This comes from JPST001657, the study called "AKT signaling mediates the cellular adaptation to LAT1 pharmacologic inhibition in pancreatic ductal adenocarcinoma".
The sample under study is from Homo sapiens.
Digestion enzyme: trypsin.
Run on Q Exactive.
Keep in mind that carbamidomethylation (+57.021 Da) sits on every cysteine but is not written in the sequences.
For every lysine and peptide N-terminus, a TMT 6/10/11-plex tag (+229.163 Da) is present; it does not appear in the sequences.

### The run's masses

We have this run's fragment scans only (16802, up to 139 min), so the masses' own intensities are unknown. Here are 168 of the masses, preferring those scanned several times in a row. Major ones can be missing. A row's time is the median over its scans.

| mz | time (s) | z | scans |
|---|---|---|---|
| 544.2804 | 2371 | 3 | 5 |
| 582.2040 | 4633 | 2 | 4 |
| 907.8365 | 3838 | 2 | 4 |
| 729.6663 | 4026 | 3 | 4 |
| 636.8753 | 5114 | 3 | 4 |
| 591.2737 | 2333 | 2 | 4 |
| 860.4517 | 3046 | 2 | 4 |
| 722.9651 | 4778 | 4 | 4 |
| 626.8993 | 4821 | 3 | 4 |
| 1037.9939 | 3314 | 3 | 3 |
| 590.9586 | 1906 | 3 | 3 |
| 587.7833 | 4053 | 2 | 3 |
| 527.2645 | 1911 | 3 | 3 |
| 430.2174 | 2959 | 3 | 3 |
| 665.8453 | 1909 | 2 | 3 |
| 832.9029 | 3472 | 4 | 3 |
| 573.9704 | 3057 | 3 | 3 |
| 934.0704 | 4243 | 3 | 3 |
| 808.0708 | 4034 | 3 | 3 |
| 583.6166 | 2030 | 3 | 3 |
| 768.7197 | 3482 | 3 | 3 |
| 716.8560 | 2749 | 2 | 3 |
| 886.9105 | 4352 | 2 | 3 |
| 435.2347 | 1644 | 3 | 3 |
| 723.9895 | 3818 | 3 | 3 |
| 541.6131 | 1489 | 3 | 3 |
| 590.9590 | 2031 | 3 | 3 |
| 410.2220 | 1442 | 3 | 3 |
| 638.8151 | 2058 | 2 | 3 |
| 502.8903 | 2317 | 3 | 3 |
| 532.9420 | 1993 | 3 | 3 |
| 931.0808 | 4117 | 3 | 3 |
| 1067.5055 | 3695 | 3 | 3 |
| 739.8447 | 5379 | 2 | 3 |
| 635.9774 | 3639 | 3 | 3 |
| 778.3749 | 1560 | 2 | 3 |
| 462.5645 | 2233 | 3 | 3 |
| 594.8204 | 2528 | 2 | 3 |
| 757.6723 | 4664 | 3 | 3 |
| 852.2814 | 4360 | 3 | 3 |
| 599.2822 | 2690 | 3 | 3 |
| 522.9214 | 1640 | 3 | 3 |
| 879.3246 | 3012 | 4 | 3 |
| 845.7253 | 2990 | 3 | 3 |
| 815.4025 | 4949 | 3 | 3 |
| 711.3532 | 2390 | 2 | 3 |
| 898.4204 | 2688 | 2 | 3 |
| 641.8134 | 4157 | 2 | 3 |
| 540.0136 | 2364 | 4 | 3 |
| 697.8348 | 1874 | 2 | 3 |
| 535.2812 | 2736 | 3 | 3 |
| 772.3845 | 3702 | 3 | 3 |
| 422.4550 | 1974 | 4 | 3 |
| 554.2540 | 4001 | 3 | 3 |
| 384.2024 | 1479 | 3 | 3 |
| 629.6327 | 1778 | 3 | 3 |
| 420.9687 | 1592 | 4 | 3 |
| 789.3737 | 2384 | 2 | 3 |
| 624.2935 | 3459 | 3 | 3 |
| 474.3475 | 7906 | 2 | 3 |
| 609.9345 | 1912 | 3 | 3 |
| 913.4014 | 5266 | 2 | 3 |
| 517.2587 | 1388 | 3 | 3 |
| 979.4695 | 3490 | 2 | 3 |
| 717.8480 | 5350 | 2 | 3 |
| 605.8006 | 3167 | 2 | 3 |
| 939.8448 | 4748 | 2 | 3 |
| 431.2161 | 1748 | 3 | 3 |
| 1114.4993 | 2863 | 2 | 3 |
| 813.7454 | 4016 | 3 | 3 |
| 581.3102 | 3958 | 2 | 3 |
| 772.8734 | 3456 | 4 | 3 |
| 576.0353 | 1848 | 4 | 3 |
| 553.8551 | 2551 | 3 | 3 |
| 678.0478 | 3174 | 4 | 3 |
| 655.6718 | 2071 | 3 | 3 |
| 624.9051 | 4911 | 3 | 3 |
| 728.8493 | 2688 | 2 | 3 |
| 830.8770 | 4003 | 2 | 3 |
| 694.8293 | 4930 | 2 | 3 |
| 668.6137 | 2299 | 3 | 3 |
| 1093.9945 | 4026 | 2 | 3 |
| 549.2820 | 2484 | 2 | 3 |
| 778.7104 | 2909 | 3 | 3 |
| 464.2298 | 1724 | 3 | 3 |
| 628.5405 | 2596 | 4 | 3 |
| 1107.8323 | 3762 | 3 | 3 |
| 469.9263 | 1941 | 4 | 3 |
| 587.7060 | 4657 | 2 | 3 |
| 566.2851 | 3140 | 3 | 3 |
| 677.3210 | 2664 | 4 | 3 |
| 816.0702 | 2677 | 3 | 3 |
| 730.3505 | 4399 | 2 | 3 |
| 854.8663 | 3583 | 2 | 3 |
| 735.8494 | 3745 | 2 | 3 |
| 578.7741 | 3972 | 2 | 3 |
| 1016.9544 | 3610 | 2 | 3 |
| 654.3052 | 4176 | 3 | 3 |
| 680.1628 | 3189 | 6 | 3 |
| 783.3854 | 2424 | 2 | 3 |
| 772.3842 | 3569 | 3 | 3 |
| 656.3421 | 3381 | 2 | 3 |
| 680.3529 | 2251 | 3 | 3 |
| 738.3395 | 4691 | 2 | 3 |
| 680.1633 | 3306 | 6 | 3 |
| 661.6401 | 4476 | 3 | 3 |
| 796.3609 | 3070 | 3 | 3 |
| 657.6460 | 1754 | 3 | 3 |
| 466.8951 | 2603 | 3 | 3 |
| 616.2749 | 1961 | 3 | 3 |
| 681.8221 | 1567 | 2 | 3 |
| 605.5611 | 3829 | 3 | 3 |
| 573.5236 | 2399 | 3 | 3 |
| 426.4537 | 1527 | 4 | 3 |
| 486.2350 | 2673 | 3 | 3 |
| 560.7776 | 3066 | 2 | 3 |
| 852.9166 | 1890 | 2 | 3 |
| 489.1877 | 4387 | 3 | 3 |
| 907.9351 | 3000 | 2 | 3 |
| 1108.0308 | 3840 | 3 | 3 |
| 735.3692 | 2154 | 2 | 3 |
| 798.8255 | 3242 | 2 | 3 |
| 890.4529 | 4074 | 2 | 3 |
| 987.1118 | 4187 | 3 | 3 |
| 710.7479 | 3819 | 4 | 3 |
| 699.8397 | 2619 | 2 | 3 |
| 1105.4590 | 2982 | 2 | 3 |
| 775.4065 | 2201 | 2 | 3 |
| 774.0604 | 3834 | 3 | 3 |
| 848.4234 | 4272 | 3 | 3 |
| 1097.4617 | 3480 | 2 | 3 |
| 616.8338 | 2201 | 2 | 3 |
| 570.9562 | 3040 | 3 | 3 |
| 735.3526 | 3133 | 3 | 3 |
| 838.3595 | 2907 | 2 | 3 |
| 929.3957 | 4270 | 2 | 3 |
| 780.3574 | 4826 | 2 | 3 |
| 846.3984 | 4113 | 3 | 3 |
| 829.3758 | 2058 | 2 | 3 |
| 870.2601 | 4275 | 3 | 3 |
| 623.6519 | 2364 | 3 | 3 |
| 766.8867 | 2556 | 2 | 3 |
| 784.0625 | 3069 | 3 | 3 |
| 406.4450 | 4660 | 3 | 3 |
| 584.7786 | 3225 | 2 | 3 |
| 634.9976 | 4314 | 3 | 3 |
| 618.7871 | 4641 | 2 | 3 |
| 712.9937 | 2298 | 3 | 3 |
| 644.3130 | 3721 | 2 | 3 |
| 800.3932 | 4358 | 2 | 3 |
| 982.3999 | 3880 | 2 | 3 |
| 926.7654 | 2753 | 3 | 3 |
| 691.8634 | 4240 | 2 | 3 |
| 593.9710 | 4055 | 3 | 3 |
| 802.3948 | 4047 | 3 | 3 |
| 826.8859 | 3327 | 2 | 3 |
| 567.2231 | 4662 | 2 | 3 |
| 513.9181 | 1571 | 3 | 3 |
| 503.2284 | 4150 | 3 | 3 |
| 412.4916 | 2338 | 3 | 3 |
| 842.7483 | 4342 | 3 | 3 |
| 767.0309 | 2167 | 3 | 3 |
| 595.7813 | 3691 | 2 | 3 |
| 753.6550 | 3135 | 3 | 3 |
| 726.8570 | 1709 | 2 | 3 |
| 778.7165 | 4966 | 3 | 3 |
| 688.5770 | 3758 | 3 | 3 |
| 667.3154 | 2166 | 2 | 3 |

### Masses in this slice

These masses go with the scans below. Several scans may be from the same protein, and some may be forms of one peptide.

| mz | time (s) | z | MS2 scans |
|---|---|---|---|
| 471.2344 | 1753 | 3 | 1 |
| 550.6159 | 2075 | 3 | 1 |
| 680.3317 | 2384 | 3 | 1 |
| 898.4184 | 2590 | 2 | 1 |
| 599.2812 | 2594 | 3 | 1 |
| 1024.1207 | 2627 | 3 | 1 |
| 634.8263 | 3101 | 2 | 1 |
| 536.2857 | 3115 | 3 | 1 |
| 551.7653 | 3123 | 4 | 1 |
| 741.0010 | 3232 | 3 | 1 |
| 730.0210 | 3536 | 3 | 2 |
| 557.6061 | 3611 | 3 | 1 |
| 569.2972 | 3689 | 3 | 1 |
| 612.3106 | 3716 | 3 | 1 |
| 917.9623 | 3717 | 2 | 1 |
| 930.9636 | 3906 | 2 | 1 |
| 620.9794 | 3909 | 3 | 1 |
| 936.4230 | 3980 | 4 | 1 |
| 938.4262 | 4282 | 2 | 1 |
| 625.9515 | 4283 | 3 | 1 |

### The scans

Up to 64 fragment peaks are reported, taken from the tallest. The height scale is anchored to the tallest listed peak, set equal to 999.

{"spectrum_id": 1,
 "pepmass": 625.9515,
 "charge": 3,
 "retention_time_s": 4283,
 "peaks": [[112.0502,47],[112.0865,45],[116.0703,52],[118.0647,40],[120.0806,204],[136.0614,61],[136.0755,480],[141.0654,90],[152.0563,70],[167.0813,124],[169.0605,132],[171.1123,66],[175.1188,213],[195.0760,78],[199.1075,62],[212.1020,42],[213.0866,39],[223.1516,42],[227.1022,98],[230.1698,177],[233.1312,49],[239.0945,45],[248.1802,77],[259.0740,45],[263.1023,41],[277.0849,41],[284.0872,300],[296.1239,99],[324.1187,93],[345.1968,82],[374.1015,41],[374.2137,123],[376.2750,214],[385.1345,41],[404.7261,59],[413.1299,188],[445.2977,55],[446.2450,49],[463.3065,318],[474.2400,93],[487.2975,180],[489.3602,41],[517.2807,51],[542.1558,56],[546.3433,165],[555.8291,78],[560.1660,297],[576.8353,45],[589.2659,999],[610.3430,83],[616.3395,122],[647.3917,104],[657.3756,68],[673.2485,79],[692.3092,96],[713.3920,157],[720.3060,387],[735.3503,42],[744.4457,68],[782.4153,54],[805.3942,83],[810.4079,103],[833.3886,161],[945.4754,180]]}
Possible peptides: {"DEDMLYS(ph)PELAQR": "very high, 99%"}
Source protein: WW domain-binding protein 11 (WBP11, Q9Y2W2)
Assignments: b3 589.2659 | imm Y 136.0755 | b4 720.3060 | y1 175.1188 | y8-H3PO4 945.4754 | y4 487.2975 | whole tag 230.1698 | b5 833.3886 | y6 713.3920 | y3 374.2137 | y5 616.3395 | internal-PE 227.1022 | a4 692.3092 | b2 474.2400 | a5 805.3942 | b1 345.1968 | internal-PE-CO 199.1075 | y7-H3PO4 782.4153 | a2 446.2450 | imm R-NH3 112.0865

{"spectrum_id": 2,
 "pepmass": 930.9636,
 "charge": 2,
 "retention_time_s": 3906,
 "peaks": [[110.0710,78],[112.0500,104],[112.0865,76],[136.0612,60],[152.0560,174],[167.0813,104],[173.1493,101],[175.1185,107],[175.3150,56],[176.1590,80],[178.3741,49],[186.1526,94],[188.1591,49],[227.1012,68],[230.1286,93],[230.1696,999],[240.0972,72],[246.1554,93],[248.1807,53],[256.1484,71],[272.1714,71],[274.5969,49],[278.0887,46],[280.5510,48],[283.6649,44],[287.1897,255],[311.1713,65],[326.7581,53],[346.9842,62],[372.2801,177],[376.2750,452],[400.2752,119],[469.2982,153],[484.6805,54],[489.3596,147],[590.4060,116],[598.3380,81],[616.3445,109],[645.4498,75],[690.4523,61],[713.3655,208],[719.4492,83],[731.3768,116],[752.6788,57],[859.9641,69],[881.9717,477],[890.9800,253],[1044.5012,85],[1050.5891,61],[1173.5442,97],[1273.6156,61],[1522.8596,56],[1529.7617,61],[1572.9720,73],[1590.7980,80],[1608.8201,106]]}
Possible peptides: {"GLS(ph)EDTTEETLK": "high, 90%"}
Source protein: Nucleolin (NCL, P19338)
Assignments: whole tag 230.1696 | parent-H3PO4²⁺ 881.9717 | y1 376.2750 | b1 287.1897 | b5-H3PO4 713.3655 | a2 372.2801 | b3-H3PO4 469.2982 | y2 489.3596 | b2 400.2752 | y3 590.4060 | b9-H3PO4 1173.5442 | b8-H3PO4 1044.5012 | y4 719.4492 | b4-H3PO4 598.3380 | y7 1050.5891

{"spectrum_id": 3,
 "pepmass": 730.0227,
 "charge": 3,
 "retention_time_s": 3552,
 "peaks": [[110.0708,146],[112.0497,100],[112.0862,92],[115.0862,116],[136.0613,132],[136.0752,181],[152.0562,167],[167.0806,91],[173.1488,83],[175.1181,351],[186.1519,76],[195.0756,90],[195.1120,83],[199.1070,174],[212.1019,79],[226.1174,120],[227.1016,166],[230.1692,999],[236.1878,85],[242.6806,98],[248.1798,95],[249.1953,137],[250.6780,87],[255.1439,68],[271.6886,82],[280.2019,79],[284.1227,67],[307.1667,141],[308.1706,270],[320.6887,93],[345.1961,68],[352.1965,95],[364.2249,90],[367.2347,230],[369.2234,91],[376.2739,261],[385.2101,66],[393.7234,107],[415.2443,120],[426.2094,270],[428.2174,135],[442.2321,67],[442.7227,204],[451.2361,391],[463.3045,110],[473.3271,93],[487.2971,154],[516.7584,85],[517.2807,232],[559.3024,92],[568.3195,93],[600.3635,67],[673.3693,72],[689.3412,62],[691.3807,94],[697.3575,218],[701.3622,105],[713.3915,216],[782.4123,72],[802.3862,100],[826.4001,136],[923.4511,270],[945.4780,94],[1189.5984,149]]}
Compared with scan 1, the neutral mass is about 312.21 Da heavier. Recurring here: that scan's y1, y4 and y6.
Possible peptides: {"RRDEDMLYS(ph)PELAQR": "high, 90%"}
Source protein: WW domain-binding protein 11 (WBP11, Q9Y2W2)
Assignments: whole tag 230.1692 | b5²⁺ 451.2361 | y1 175.1181 | parent-H3PO4³⁺ 697.3575 | y6 713.3915 | b5-NH3²⁺ 442.7227 | imm Y 136.0752 | y4 487.2971 | y10-H3PO4 1189.5984 | b4²⁺ 393.7234 | b11-H3PO4²⁺ 802.3862 | y8-H3PO4 945.4780 | b3-NH3²⁺ 320.6887 | imm R-NH3 112.0862 | b6²⁺ 516.7584 | b2²⁺ 271.6886 | y7-H3PO4 782.4123 | b5-H2O²⁺ 442.2321 | b4-NH3²⁺ 385.2101 | b9-H3PO4²⁺ 689.3412

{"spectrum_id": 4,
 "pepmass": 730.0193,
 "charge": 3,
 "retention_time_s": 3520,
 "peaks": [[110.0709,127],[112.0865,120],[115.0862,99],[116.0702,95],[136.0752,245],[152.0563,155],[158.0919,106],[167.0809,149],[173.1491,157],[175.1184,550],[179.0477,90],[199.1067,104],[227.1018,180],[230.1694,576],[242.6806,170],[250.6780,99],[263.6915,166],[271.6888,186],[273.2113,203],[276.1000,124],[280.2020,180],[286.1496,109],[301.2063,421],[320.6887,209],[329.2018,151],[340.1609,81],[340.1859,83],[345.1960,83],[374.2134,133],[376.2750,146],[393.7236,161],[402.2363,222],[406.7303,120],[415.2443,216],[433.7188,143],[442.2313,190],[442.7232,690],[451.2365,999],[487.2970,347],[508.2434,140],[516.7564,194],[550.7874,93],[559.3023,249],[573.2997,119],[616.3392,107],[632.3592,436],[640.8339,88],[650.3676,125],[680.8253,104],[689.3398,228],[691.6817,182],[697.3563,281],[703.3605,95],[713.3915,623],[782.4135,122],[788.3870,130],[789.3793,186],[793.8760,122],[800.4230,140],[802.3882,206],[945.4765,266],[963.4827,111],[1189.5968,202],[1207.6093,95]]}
Same precursor as scan 3. Shared peaks include that scan's b2²⁺, b4²⁺, b5²⁺, b6²⁺, y1, y4 and y6.
Possible peptides: {"RRDEDMLYS(ph)PELAQR": "very high, 99%"}
Source protein: WW domain-binding protein 11 (WBP11, Q9Y2W2)
Assignments: b5²⁺ 451.2365 | b5-NH3²⁺ 442.7232 | y6 713.3915 | whole tag 230.1694 | y1 175.1184 | y4 487.2970 | parent-H3PO4³⁺ 697.3563 | y8-H3PO4 945.4765 | imm Y 136.0752 | b9-H3PO4²⁺ 689.3398 | b3-NH3²⁺ 320.6887 | b11-H3PO4²⁺ 802.3882 | y10-H3PO4 1189.5968 | b6²⁺ 516.7564 | b5-H2O²⁺ 442.2313 | b2²⁺ 271.6888 | internal-PE 227.1018 | b4²⁺ 393.7236 | b3²⁺ 329.2018 | b6-NH3²⁺ 508.2434 | y3 374.2134 | y7-H3PO4 782.4135 | imm R-NH3 112.0865 | b7²⁺ 573.2997 | y2-NH3 286.1496 | y5 616.3392 | y1-NH3 158.0919 | internal-PE-CO 199.1067 | internal-PEL 340.1859

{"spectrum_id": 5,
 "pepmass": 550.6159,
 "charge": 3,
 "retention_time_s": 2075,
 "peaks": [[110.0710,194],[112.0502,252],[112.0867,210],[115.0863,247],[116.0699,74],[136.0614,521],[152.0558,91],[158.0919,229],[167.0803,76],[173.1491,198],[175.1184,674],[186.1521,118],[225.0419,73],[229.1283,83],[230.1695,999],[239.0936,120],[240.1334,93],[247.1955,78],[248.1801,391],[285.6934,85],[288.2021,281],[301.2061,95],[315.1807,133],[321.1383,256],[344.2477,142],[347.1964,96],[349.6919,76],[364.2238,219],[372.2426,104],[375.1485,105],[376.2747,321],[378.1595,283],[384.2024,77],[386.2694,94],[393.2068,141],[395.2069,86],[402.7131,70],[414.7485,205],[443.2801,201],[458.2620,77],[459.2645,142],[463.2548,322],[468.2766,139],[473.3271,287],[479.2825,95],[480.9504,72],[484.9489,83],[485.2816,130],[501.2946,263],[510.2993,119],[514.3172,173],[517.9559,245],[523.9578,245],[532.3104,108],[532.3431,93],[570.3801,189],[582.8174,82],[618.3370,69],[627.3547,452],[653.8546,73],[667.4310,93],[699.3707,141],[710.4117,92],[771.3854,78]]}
Possible peptides: {"AAAAGRES(ph)PAAAAAR": "very high, 99%"}
Source protein: EP300-interacting inhibitor of differentiation 2 (EID2, Q8N6I1)
Assignments: whole tag 230.1695 | y1 175.1184 | y7 627.3547 | b8-H3PO4²⁺ 463.2548 | parent-H3PO4³⁺ 517.9559 | y1-NH3 158.0919 | b6²⁺ 364.2238 | imm R-NH3 112.0867 | b3 443.2801 | b4 514.3172 | a2 344.2477 | y5 459.2645 | b2 372.2426 | b1 301.2061 | internal-PAA 240.1334 | b6-NH3 710.4117 | y2-NH3 229.1283 | b11-H3PO4²⁺ 582.8174 | b13-H3PO4²⁺ 653.8546 | b12-H3PO4²⁺ 618.3370

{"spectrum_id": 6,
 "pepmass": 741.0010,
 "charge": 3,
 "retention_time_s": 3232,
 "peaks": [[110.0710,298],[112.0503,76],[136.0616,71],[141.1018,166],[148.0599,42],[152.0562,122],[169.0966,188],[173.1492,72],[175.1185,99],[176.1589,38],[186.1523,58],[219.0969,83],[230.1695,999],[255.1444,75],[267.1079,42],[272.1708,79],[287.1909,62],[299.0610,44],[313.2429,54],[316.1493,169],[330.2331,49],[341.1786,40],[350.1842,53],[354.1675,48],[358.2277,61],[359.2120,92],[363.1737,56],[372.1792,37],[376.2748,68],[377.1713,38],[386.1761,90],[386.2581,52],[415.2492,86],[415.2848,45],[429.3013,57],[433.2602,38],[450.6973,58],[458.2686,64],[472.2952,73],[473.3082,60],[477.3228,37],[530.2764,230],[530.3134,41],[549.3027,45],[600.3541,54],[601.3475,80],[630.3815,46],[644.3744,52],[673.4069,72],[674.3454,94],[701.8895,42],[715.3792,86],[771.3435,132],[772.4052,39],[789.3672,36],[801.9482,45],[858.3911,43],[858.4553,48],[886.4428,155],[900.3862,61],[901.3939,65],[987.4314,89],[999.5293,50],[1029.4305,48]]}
Possible peptides: no peptide assigned

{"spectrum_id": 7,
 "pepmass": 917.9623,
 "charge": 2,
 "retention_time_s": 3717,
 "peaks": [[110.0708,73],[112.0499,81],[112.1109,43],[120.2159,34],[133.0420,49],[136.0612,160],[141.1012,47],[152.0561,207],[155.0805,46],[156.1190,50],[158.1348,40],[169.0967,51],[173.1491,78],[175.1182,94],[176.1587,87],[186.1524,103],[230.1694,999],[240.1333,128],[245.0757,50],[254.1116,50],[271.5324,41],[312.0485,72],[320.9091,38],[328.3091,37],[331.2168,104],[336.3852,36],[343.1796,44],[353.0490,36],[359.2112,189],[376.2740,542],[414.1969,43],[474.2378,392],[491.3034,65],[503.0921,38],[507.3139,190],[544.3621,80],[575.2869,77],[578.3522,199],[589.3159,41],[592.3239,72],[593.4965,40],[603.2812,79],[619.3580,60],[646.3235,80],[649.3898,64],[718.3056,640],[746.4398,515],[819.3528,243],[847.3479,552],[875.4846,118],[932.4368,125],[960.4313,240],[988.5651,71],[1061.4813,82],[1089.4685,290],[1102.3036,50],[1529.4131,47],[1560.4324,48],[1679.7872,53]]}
Possible peptides: {"EDEDEIEPAAMK": "very high, 99%"}
Source protein: Nucleolin (NCL, P19338)
Assignments: whole tag 230.1694 | b4 718.3056 | b5 847.3479 | y1 376.2740 | y5 746.4398 | b2 474.2378 | b7 1089.4685 | a5 819.3528 | b6 960.4313 | y3 578.3522 | y2 507.3139 | b1 359.2112 | internal-PAA 240.1333 | a6 932.4368 | y6 875.4846 | a1 331.2168 | a7 1061.4813 | b3 603.2812 | a3 575.2869 | y7 988.5651 | y4 649.3898 | internal-PA 169.0967 | internal-DE 245.0757 | internal-PA-CO 141.1012

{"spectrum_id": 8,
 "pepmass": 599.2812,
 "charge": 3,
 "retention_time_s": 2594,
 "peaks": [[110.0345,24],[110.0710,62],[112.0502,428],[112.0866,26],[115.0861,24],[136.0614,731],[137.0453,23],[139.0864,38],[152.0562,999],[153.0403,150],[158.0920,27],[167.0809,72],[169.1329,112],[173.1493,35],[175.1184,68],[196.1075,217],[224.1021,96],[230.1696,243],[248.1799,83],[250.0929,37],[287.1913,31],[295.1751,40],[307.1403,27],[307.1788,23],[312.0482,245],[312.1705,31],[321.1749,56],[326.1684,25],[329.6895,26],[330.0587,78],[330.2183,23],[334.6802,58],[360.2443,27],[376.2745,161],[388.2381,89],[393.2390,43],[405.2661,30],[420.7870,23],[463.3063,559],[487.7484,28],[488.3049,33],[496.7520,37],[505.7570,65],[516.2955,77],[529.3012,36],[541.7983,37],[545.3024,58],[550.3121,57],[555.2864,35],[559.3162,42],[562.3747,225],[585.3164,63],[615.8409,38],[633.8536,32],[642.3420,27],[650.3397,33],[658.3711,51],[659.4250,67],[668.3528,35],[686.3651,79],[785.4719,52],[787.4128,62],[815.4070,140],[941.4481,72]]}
Possible peptides: {"GTQS(ph)TEGS(ph)PVSK": "moderate, 75%", "GTQST(ph)EGS(ph)PVSK": "very low, 25%"}
Source protein: Protein FAM83D (FAM83D, Q9H4H8)
Assignments (first sequence): y2 463.3063 | whole tag 230.1696 | y3 562.3747 | y1 376.2745 | b6-H3PO4 815.4070 | b2 388.2381 | b5-H3PO4 686.3651 | b3 516.2955 | y4 659.4250 | b4-H3PO4 585.3164 | y6-H3PO4 785.4719 | y6-H3PO4²⁺ 393.2390 | a3 488.3049 | b1 287.1913 | a2 360.2443 | y4²⁺ 330.2183

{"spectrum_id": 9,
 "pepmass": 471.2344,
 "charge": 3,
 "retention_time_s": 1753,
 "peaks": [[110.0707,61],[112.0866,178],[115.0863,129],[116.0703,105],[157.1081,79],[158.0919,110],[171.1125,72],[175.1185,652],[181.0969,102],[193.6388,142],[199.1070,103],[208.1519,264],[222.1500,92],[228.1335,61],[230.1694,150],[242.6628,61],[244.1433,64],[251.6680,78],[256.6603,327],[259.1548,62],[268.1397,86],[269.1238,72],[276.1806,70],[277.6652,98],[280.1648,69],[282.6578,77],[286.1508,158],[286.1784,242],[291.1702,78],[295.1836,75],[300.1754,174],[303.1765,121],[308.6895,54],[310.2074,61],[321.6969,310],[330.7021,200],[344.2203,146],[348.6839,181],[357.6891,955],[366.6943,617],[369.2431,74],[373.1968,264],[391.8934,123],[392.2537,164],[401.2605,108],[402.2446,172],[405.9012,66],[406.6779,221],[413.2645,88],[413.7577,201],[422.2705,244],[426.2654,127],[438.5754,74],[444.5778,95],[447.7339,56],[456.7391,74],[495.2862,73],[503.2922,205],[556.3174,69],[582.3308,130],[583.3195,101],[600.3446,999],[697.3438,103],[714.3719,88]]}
Possible peptides: {"RGS(ph)SDPTVQR": "moderate, 80%", "RGSS(ph)DPTVQR": "very low, 20%"}
Source protein: Protein CLEC16A (CLEC16A, Q2KHT3)
Assignments (first sequence): y5 600.3446 | b5-H3PO4²⁺ 357.6891 | y1 175.1185 | b3-H3PO4²⁺ 256.6603 | b5²⁺ 406.6779 | y4 503.2922 | imm R-NH3 112.0866 | b4-H3PO4²⁺ 300.1754 | y3 402.2446 | y2-NH3 286.1508 | whole tag 230.1694 | b1²⁺ 193.6388 | y5-H2O 582.3308 | b2-NH3 426.2654 | y2 303.1765 | y1-NH3 158.0919 | internal-PT 199.1070 | internal-PT-H2O 181.0969 | y5-NH3 583.3195 | b2²⁺ 222.1500 | b5-H3PO4 714.3719 | y7³⁺ 268.1397 | y1-H2O 157.1081 | b7-H3PO4²⁺ 456.7391 | parent-H3PO4³⁺ 438.5754 | internal-PT-CO 171.1125 | internal-VQ 228.1335

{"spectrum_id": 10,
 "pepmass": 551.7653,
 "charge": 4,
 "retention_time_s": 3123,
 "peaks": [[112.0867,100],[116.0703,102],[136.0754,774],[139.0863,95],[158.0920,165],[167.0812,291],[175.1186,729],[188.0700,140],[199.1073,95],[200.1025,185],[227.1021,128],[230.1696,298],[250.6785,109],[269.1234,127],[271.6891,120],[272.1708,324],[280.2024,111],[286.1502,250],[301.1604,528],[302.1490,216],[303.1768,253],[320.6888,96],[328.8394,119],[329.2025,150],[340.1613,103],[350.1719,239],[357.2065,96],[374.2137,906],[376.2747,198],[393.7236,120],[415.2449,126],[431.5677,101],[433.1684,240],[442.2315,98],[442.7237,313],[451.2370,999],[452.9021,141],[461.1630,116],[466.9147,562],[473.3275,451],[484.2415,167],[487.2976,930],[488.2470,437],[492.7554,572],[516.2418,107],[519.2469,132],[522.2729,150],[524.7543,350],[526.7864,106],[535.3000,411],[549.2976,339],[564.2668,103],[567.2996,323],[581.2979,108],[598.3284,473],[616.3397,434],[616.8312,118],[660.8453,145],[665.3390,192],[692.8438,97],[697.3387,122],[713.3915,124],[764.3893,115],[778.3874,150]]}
Against scan 3, this peptide measures about 15.99 Da heavier. The peaks in common include that scan's b2²⁺, b4²⁺, b5²⁺, y1, y4 and y6. Shifted by that mass, divided by the ion's charge: scan 3's b6²⁺ to 524.7543.
Possible peptides: {"RRDEDM(ox)LYS(ph)PELAQR": "very high, 99%"}
Source protein: WW domain-binding protein 11 (WBP11, Q9Y2W2)
Assignments: b5²⁺ 451.2370 | y4 487.2976 | y3 374.2137 | imm Y 136.0754 | y1 175.1186 | b5³⁺ 301.1604 | y5-H2O 598.3284 | y5 616.3397 | b6²⁺ 524.7543 | b5-NH3²⁺ 442.7237 | whole tag 230.1696 | y2 303.1768 | y2-NH3 286.1502 | b6³⁺ 350.1719 | internal-AQ 200.1025 | y1-NH3 158.0920 | b3²⁺ 329.2025 | internal-PE 227.1021 | y6 713.3915 | b9-H3PO4²⁺ 697.3387 | b4²⁺ 393.7236 | b2²⁺ 271.6891 | b7²⁺ 581.2979 | b6-NH3²⁺ 516.2418 | imm R-NH3 112.0867 | b5-H2O²⁺ 442.2315 | b3-NH3²⁺ 320.6888 | internal-PE-CO 199.1073

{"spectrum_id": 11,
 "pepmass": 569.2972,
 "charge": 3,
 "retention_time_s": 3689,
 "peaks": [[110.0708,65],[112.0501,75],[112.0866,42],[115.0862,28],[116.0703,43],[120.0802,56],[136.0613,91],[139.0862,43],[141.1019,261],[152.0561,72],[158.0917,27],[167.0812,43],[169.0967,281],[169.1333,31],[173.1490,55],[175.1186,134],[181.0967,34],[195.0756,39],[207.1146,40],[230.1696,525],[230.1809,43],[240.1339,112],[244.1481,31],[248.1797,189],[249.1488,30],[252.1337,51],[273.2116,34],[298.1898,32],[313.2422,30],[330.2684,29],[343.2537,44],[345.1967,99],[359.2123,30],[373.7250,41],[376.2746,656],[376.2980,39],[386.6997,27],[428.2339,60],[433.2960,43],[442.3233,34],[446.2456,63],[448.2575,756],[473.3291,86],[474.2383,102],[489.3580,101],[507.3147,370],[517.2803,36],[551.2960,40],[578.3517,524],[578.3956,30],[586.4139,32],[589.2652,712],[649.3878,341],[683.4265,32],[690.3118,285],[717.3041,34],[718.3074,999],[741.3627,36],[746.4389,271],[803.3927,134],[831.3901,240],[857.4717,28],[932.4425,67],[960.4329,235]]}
Compared with scan 7, the neutral mass is about 129.04 Da lighter. Shared peaks include scan 7's y1, y2, y3, y4 and y5. Moved by the same mass: that scan's b2 to 345.1967 (b1 here), b3 to 474.2383 (b2 here), b4 to 589.2652 (b3 here), b5 to 718.3074 (b4 here), b6 to 831.3901 (b5 here).
Possible peptides: {"DEDEIEPAAMK": "very high, 99%"}
Source protein: Nucleolin (NCL, P19338)
Assignments: b4 718.3074 | b3 589.2652 | y1 376.2746 | whole tag 230.1696 | y3 578.3517 | y2 507.3147 | y4 649.3878 | a4 690.3118 | internal-PA 169.0967 | y5 746.4389 | internal-PA-CO 141.1019 | b5 831.3901 | b6 960.4329 | a5 803.3927 | internal-PAA 240.1339 | b2 474.2383 | b1 345.1967 | a6 932.4425 | a2 446.2456 | y5²⁺ 373.7250 | y6-H2O 857.4717

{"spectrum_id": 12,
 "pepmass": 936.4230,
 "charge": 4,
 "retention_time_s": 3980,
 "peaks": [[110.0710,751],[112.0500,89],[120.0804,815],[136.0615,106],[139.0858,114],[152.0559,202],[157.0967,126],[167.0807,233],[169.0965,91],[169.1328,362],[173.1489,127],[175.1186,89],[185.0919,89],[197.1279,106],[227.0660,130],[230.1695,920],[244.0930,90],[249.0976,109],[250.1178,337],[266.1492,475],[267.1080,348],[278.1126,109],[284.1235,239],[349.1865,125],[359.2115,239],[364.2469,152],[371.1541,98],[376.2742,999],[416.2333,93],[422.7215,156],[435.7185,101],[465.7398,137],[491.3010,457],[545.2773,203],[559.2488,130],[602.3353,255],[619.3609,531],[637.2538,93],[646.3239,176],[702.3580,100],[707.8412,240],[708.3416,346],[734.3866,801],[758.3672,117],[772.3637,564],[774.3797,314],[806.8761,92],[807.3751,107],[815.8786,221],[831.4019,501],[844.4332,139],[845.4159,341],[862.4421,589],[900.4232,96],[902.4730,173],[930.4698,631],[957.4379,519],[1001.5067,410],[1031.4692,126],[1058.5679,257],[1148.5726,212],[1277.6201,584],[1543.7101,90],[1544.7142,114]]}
Possible peptides: {"EGETQGVAFEHESPADFQNSQS(ph)PVQDQDK": "moderate, 65%", "EGETQGVAFEHESPADFQNS(ph)QSPVQDQDK": "very low, 20%"}
Source protein: RNA-binding protein 6 (RBM6, P78332)
Assignments (first sequence): y1 376.2742 | whole tag 230.1695 | imm F 120.0804 | y4 734.3866 | imm H 110.0710 | b7 930.4698 | y5 862.4421 | b10 1277.6201 | b12²⁺ 772.3637 | y3 619.3609 | b16²⁺ 957.4379 | b6 831.4019 | y2 491.3010 | b8 1001.5067 | internal-PV-CO 169.1328 | internal-EH 267.1080 | b11²⁺ iso1 708.3416 | y5-NH3 845.4159 | b5 774.3797 | y7 1058.5679 | y3-NH3 602.3353 | b11²⁺ 707.8412 | internal-PAD 284.1235 | b1 359.2115 | internal-SP-H2O 167.0807 | b13²⁺ 815.8786 | b9 1148.5726 | b3 545.2773 | b4 646.3239 | a7 902.4730 | y5-H2O²⁺ 422.7215 | y5-H2O 844.4332 | internal-PADFQ 559.2488 | internal-GV 157.0967 | b12 iso1 1544.7142 | internal-EH-H2O 249.0976 | b13-H2O²⁺ iso1 807.3751 | internal-PV 197.1279 | internal-SPAD 371.1541 | b2 416.2333 | b13-H2O²⁺ 806.8761 | internal-PA 169.0965 | b12 1543.7101 | internal-QD 244.0930 | internal-SP 185.0919

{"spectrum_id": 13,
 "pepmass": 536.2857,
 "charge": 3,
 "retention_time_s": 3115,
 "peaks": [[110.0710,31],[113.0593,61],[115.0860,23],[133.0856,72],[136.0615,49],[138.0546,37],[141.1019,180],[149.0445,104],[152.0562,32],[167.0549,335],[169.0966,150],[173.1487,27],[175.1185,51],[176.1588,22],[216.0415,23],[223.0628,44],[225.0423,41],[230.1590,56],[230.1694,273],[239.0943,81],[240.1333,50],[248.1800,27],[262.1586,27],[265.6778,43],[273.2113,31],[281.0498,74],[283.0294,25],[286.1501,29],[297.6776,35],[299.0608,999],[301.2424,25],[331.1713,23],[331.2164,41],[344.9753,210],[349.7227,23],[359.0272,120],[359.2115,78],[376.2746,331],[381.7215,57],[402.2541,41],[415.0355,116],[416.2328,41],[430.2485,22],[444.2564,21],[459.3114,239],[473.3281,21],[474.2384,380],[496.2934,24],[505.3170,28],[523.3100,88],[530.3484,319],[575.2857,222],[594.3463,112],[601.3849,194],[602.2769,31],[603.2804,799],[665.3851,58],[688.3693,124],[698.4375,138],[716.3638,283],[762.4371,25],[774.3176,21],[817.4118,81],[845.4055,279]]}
Against scan 7, the neutral mass is about 228.07 Da lighter. Recurring here: scan 7's b1, b2, b3 and y1.
Possible peptides: {"EDEIEPAAM(ox)K": "very high, 99%"}
Source protein: Nucleolin (NCL, P19338)
Assignments: b3 603.2804 | b2 474.2384 | y1 376.2746 | y3-CH4SO 530.3484 | b4 716.3638 | b5 845.4055 | whole tag 230.1694 | y2-CH4SO 459.3114 | a3 575.2857 | y4-CH4SO 601.3849 | y5-CH4SO 698.4375 | a4 688.3693 | y3 594.3463 | y2 523.3100 | a5 817.4118 | b1 359.2115 | y4 665.3851 | y5²⁺ 381.7215 | y2-CH4SO²⁺ 230.1590 | internal-PAA 240.1333 | y3-CH4SO²⁺ 265.6778 | a1 331.2164 | y3²⁺ 297.6776 | y2²⁺ 262.1586 | y5 762.4371 | y5-CH4SO²⁺ 349.7227

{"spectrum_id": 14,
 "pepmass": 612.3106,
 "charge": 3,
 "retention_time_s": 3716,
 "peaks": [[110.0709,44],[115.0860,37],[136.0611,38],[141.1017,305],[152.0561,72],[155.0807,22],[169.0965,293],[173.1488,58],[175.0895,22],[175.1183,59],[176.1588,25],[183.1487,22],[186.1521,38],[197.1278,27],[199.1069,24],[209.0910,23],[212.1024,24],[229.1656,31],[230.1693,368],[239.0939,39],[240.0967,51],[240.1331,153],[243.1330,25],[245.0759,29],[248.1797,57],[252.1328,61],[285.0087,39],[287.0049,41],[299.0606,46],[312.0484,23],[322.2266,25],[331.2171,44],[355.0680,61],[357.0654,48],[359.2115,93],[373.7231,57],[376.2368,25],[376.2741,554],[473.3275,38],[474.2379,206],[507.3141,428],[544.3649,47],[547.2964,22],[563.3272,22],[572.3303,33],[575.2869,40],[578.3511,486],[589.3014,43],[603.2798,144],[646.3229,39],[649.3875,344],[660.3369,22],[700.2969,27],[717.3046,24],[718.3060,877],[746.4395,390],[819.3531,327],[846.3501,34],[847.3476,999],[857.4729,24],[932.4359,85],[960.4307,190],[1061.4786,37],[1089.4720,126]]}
The same neutral mass as scan 7, at another charge and at about the same time. Shared peaks include scan 7's b5, b6, b7, y1, y2, y3, y4 and y5.
Possible peptides: {"EDEDEIEPAAMK": "very high, 99%"}
Source protein: Nucleolin (NCL, P19338)
Assignments: b5 847.3476 | b4 718.3060 | y1 376.2741 | y3 578.3511 | y2 507.3141 | y5 746.4395 | whole tag 230.1693 | y4 649.3875 | a5 819.3531 | internal-PA-CO 141.1017 | internal-PA 169.0965 | b2 474.2379 | b6 960.4307 | internal-PAA 240.1331 | b3 603.2798 | b7 1089.4720 | b1 359.2115 | a6 932.4359 | y5²⁺ 373.7231 | a1 331.2171 | a3 575.2869 | a7 1061.4786 | internal-DE 245.0759 | b4-H2O 700.2969 | internal-EI 243.1330 | y6-H2O 857.4729

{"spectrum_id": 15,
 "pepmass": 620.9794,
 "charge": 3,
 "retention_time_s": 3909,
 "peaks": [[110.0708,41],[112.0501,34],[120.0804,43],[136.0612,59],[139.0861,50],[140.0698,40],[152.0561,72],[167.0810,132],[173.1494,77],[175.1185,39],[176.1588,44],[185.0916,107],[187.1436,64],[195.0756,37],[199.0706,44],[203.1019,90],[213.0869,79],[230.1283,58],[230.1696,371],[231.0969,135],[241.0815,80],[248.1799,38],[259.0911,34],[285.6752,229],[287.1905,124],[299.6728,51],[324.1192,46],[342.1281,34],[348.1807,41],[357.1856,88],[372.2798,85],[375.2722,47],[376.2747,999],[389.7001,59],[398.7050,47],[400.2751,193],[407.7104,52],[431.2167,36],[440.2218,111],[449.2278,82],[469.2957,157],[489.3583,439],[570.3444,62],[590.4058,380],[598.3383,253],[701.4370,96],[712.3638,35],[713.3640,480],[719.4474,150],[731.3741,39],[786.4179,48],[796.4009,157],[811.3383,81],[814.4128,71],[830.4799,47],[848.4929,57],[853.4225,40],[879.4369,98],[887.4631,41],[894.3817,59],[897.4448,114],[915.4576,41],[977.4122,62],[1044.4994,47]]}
The same neutral mass as scan 2, at another charge and at about the same time. Recurring here: that scan's b1, b2, y1, y2, y3 and y4.
Possible peptides: {"GLS(ph)EDTTEETLK": "very high, 99%"}
Source protein: Nucleolin (NCL, P19338)
Assignments: y1 376.2747 | b5-H3PO4 713.3640 | y2 489.3583 | y3 590.4058 | whole tag 230.1696 | b4-H3PO4 598.3383 | b2 400.2751 | b3-H3PO4 469.2957 | y4 719.4474 | internal-TE 231.0969 | b1 287.1905 | internal-TT-H2O 185.0916 | y4-H2O 701.4370 | internal-TT 203.1019 | a2 372.2798 | b5 811.3383 | internal-EE-H2O 241.0815 | internal-TE-H2O 213.0869 | b6-H3PO4 814.4128 | b6-H2O 894.3817 | y5 848.4929 | y5-H2O 830.4799 | b8-H3PO4 1044.4994 | b7-H3PO4 915.4576 | internal-EE 259.0911

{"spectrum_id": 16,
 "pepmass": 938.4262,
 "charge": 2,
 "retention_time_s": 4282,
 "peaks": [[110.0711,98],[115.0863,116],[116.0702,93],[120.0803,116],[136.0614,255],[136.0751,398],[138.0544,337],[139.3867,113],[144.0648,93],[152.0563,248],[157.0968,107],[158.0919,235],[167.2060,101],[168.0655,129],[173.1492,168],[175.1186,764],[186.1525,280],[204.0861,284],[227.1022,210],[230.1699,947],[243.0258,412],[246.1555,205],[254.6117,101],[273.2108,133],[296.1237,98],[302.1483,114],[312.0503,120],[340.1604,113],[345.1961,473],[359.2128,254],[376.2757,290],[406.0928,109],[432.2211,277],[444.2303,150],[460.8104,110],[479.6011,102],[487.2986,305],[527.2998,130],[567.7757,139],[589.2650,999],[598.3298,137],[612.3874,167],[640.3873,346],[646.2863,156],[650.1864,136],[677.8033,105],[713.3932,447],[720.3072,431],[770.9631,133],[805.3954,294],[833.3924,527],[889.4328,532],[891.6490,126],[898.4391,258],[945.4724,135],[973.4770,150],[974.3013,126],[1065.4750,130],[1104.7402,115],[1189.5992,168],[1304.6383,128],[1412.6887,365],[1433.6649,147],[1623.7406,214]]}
Same neutral mass as scan 1, in a different charge state and at about the same time. Shared peaks include scan 1's b1, b3, b4, b5, y1, y4 and y6.
Possible peptides: {"DEDMLYS(ph)PELAQR": "very high, 99%"}
Source protein: WW domain-binding protein 11 (WBP11, Q9Y2W2)
Assignments: b3 589.2650 | whole tag 230.1699 | y1 175.1186 | parent-H3PO4²⁺ 889.4328 | b5 833.3924 | b1 345.1961 | y6 713.3932 | b4 720.3072 | imm Y 136.0751 | y4 487.2986 | a5 805.3954 | y1-NH3 158.0919 | y10-H3PO4 1189.5992 | y12-H3PO4 1433.6649 | y5-H2O 598.3298 | y8-H3PO4 945.4724 | b7-H3PO4 1065.4750 | y11-H3PO4 1304.6383

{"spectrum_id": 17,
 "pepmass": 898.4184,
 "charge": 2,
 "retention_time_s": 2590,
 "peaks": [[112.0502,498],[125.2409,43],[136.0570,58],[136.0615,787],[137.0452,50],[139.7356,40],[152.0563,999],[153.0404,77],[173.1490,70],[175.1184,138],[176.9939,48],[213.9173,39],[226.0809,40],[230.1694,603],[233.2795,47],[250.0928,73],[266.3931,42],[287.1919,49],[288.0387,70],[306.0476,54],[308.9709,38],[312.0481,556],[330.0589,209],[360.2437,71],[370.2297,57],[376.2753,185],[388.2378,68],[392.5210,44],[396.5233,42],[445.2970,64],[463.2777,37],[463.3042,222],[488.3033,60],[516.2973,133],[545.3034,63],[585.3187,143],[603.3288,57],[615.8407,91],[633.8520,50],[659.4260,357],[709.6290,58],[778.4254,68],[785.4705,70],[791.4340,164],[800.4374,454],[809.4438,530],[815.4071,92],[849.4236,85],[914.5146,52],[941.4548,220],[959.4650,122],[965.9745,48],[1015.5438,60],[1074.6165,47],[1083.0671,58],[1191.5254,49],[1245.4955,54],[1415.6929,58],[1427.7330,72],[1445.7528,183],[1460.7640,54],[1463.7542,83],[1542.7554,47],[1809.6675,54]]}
Possible peptides: {"GTQST(ph)EGS(ph)PVSK": "moderate, 70%", "GTQS(ph)TEGS(ph)PVSK": "very low, 25%"}
Source protein: Protein FAM83D (FAM83D, Q9H4H8)
Assignments (first sequence): whole tag 230.1694 | y4 659.4260 | y2 463.3042 | y1 376.2753 | b4-H2O 585.3187 | b3 516.2973 | b6-H3PO4 815.4071 | parent-H3PO4²⁺ 849.4236 | a2 360.2437 | y6-H3PO4 785.4705 | b2 388.2378 | y2-H2O 445.2970 | a3 488.3033 | b4 603.3288 | b2-H2O 370.2297 | y7-H3PO4 914.5146 | b1 287.1919

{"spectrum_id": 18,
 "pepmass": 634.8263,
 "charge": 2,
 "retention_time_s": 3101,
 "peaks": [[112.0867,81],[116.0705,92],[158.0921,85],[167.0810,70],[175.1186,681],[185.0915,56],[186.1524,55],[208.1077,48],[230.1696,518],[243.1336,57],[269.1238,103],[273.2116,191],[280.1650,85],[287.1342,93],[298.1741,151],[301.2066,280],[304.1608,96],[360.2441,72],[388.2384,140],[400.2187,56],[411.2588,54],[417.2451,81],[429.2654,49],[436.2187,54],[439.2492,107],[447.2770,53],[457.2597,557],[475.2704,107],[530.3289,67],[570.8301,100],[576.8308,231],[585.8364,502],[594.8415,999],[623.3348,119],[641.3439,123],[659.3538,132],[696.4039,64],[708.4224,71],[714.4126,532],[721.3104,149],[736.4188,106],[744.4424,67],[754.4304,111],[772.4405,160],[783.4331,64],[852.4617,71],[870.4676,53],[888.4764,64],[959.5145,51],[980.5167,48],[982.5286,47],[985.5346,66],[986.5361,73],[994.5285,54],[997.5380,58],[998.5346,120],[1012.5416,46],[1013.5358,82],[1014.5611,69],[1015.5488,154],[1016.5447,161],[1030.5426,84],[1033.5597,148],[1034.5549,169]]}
Possible peptides: {"ASS(ph)PSLIER": "very high, 98%"}
Source protein: Uncharacterized protein C1orf226 (C1orf226, A1L170)
Assignments: y1 175.1186 | b3-H3PO4 457.2597 | y6 714.4126 | whole tag 230.1696 | parent-H3PO4²⁺ 585.8364 | b1 301.2066 | a1 273.2116 | internal-PSL 298.1741 | b5-H2O 721.3104 | b2 388.2384 | b5-H3PO4 641.3439 | b6-H3PO4 754.4304 | y2 304.1608 | y2-NH3 287.1342 | y1-NH3 158.0921 | internal-PSL-H2O 280.1650 | y3 417.2451 | imm R-NH3 112.0867 | a2 360.2441 | internal-PS-H2O 167.0810 | y4 530.3289 | y7-H3PO4 783.4331 | y6-H2O 696.4039 | internal-IE 243.1336 | y3-NH3 400.2187 | internal-PS 185.0915 | internal-PSLI 411.2588 | y8-H3PO4 870.4676

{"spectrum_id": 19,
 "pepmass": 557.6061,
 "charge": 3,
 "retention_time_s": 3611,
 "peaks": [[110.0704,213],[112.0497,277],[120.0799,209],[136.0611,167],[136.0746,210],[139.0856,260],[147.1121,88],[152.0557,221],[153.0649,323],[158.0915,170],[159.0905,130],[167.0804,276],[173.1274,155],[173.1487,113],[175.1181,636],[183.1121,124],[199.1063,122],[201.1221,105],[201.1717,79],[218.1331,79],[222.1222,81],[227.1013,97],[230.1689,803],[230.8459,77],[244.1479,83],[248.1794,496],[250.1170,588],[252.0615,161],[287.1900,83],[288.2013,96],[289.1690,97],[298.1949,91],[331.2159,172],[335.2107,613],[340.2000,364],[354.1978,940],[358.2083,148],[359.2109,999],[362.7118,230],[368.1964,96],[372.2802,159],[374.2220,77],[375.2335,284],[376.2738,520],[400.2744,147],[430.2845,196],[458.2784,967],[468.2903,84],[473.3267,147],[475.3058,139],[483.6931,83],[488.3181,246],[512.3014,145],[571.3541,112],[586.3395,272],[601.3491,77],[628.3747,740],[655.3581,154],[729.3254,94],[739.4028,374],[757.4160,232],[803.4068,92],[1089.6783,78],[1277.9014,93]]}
Possible peptides: {"EVQS(ph)PEGM(ox)ISLR": "very high, 99%"}
Source protein: Nucleolar protein 6 (NOL6, Q9H6R4)
Assignments: b1 359.2109 | b2 458.2784 | whole tag 230.1689 | y6-CH4SO 628.3747 | y1 175.1181 | y3 375.2335 | b3 586.3395 | y4 488.3181 | y7-CH4SO 757.4160 | a2 430.2845 | a1 331.2159 | y1-NH3 158.0915 | b4-H3PO4 655.3581 | y3-NH3 358.2083 | y5-CH4SO 571.3541 | y2 288.2013 | y7-H2O 803.4068

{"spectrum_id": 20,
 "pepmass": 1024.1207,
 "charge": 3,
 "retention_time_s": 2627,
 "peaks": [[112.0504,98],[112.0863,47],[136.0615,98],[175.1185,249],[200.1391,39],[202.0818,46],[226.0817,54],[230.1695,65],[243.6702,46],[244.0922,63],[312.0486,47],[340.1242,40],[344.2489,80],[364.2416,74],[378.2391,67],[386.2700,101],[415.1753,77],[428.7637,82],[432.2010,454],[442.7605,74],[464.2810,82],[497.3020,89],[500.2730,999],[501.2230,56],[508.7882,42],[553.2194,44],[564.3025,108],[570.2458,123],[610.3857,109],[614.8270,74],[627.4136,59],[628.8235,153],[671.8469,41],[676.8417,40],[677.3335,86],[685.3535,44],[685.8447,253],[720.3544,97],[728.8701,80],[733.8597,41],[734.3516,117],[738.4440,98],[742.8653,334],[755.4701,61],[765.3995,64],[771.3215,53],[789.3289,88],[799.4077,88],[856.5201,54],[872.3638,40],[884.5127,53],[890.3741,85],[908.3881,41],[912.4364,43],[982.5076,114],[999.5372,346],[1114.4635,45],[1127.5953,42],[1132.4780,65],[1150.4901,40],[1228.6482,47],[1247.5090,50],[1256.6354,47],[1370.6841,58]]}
Possible peptides: {"RQLQEDQENNLQDNQTSNSS(ph)PCR": "high, 95%"}
Source protein: PHD finger protein 3 (PHF3, Q92576)
Assignments: b6²⁺ 500.2730 | y3 432.2010 | b6 999.5372 | b10²⁺ 742.8653 | b9²⁺ 685.8447 | y1 175.1185 | b8²⁺ 628.8235 | b10-NH3²⁺ 734.3516 | b6-NH3 982.5076 | b3-NH3 610.3857 | b7²⁺ 564.3025 | b1 386.2700 | b4-NH3 738.4440 | b2-NH3 497.3020 | y7-H3PO4 789.3289 | b11²⁺ 799.4077 | b9-NH3²⁺ 677.3335 | y8-H3PO4 890.3741 | y3-NH3 415.1753 | b5²⁺ 442.7605 | b4²⁺ 378.2391 | whole tag 230.1695 | y10-H3PO4 1132.4780 | internal-DQ 244.0922 | b4 755.4701 | b3 627.4136 | b9 1370.6841 | y4-H3PO4 501.2230 | a5 856.5201 | b5 884.5127 | y11-H3PO4 1247.5090 | a8 1228.6482 | b8 1256.6354 | imm R-NH3 112.0863 | internal-SN 202.0818 | b13-NH3²⁺ 912.4364 | b7 1127.5953 | b10-H2O²⁺ 733.8597 | b9-H2O²⁺ 676.8417

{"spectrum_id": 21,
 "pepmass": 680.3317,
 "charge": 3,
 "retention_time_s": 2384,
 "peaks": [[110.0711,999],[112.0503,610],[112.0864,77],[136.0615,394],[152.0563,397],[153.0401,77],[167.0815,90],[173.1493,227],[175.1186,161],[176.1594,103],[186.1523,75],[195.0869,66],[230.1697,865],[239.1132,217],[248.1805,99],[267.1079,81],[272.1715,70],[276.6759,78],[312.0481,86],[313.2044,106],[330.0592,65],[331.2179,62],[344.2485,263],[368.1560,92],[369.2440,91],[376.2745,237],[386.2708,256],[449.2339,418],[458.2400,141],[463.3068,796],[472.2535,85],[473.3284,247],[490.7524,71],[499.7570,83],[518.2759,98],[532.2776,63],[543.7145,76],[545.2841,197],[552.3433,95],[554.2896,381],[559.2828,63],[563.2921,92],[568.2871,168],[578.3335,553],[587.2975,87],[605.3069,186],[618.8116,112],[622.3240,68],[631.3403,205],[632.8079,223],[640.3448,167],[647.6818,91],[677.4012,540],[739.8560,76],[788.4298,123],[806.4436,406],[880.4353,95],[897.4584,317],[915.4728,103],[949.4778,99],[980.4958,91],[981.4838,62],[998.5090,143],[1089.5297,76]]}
Possible peptides: {"RPS(ph)TEDTHEVDSK": "high, 90%", "RPST(ph)EDTHEVDSK": "very low, 5%"}
Source protein: Transient receptor potential cation channel subfamily M member 7 (TRPM7, Q96QT4)
Assignments (first sequence): imm H 110.0711 | whole tag 230.1697 | y2 463.3068 | y3 578.3335 | y4 677.4012 | b6-H3PO4²⁺ 449.2339 | y5 806.4436 | b6-H3PO4 897.4584 | b1 386.2708 | y1 376.2745 | b9-H3PO4²⁺ 632.8079 | internal-TH 239.1132 | b8-H3PO4²⁺ 568.2871 | b7-H3PO4 998.5090 | y5-H2O 788.4298 | b3-H3PO4 552.3433 | internal-THE 368.1560 | y6²⁺ 472.2535 | b7-H3PO4²⁺ 499.7570 | internal-HE 267.1079 | b3-H3PO4²⁺ 276.6759 | imm R-NH3 112.0864 | b11-H3PO4²⁺ 739.8560 | a3 622.3240

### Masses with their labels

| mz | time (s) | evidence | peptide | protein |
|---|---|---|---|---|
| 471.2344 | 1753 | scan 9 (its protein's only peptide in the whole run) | RGS(ph)SDPTVQR (site uncertain) | CLEC16A (rests on one peptide) |
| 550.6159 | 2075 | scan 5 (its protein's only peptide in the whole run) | AAAAGRES(ph)PAAAAAR | EID2 (rests on one peptide) |
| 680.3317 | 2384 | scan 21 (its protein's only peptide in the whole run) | RPS(ph)TEDTHEVDSK (site uncertain) | TRPM7 (rests on one peptide) |
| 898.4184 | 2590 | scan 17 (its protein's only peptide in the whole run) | GTQST(ph)EGS(ph)PVSK (site uncertain) | FAM83D (rests on one peptide) |
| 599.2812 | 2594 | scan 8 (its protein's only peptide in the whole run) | GTQS(ph)TEGS(ph)PVSK (site uncertain) | FAM83D (rests on one peptide) |
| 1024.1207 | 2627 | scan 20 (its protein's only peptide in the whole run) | RQLQEDQENNLQDNQTSNSS(ph)PCR | PHF3 (rests on one peptide) |
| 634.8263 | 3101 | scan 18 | ASS(ph)PSLIER | C1orf226 |
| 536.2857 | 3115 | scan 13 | EDEIEPAAM(ox)K | NCL |
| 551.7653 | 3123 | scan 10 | RRDEDM(ox)LYS(ph)PELAQR | WBP11 |
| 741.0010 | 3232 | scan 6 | unknown | - |
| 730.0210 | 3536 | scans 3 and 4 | RRDEDMLYS(ph)PELAQR | WBP11 |
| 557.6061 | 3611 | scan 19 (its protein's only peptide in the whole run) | EVQS(ph)PEGM(ox)ISLR | NOL6 (rests on one peptide) |
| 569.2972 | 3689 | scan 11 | DEDEIEPAAMK | NCL |
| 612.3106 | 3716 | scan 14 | EDEDEIEPAAMK | NCL |
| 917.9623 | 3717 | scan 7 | EDEDEIEPAAMK | NCL |
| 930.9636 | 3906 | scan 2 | GLS(ph)EDTTEETLK | NCL |
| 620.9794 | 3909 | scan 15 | GLS(ph)EDTTEETLK | NCL |
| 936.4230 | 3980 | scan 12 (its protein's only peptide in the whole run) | EGETQGVAFEHESPADFQNSQS(ph)PVQDQDK (site uncertain) | RBM6 (rests on one peptide) |
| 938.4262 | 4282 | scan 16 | DEDMLYS(ph)PELAQR | WBP11 |
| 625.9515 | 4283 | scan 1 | DEDMLYS(ph)PELAQR | WBP11 |

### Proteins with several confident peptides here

- Scans 1, 3, 4, 10 and 16: 2 peptides of WW domain-binding protein 11 (WBP11, Q9Y2W2). These scans cover residues 229-243 of its 641 residues.
- Scans 2, 7, 11, 13, 14 and 15: 4 peptides of Nucleolin (NCL, P19338). These scans cover residues 165-176 and 578-589 of its 710 residues.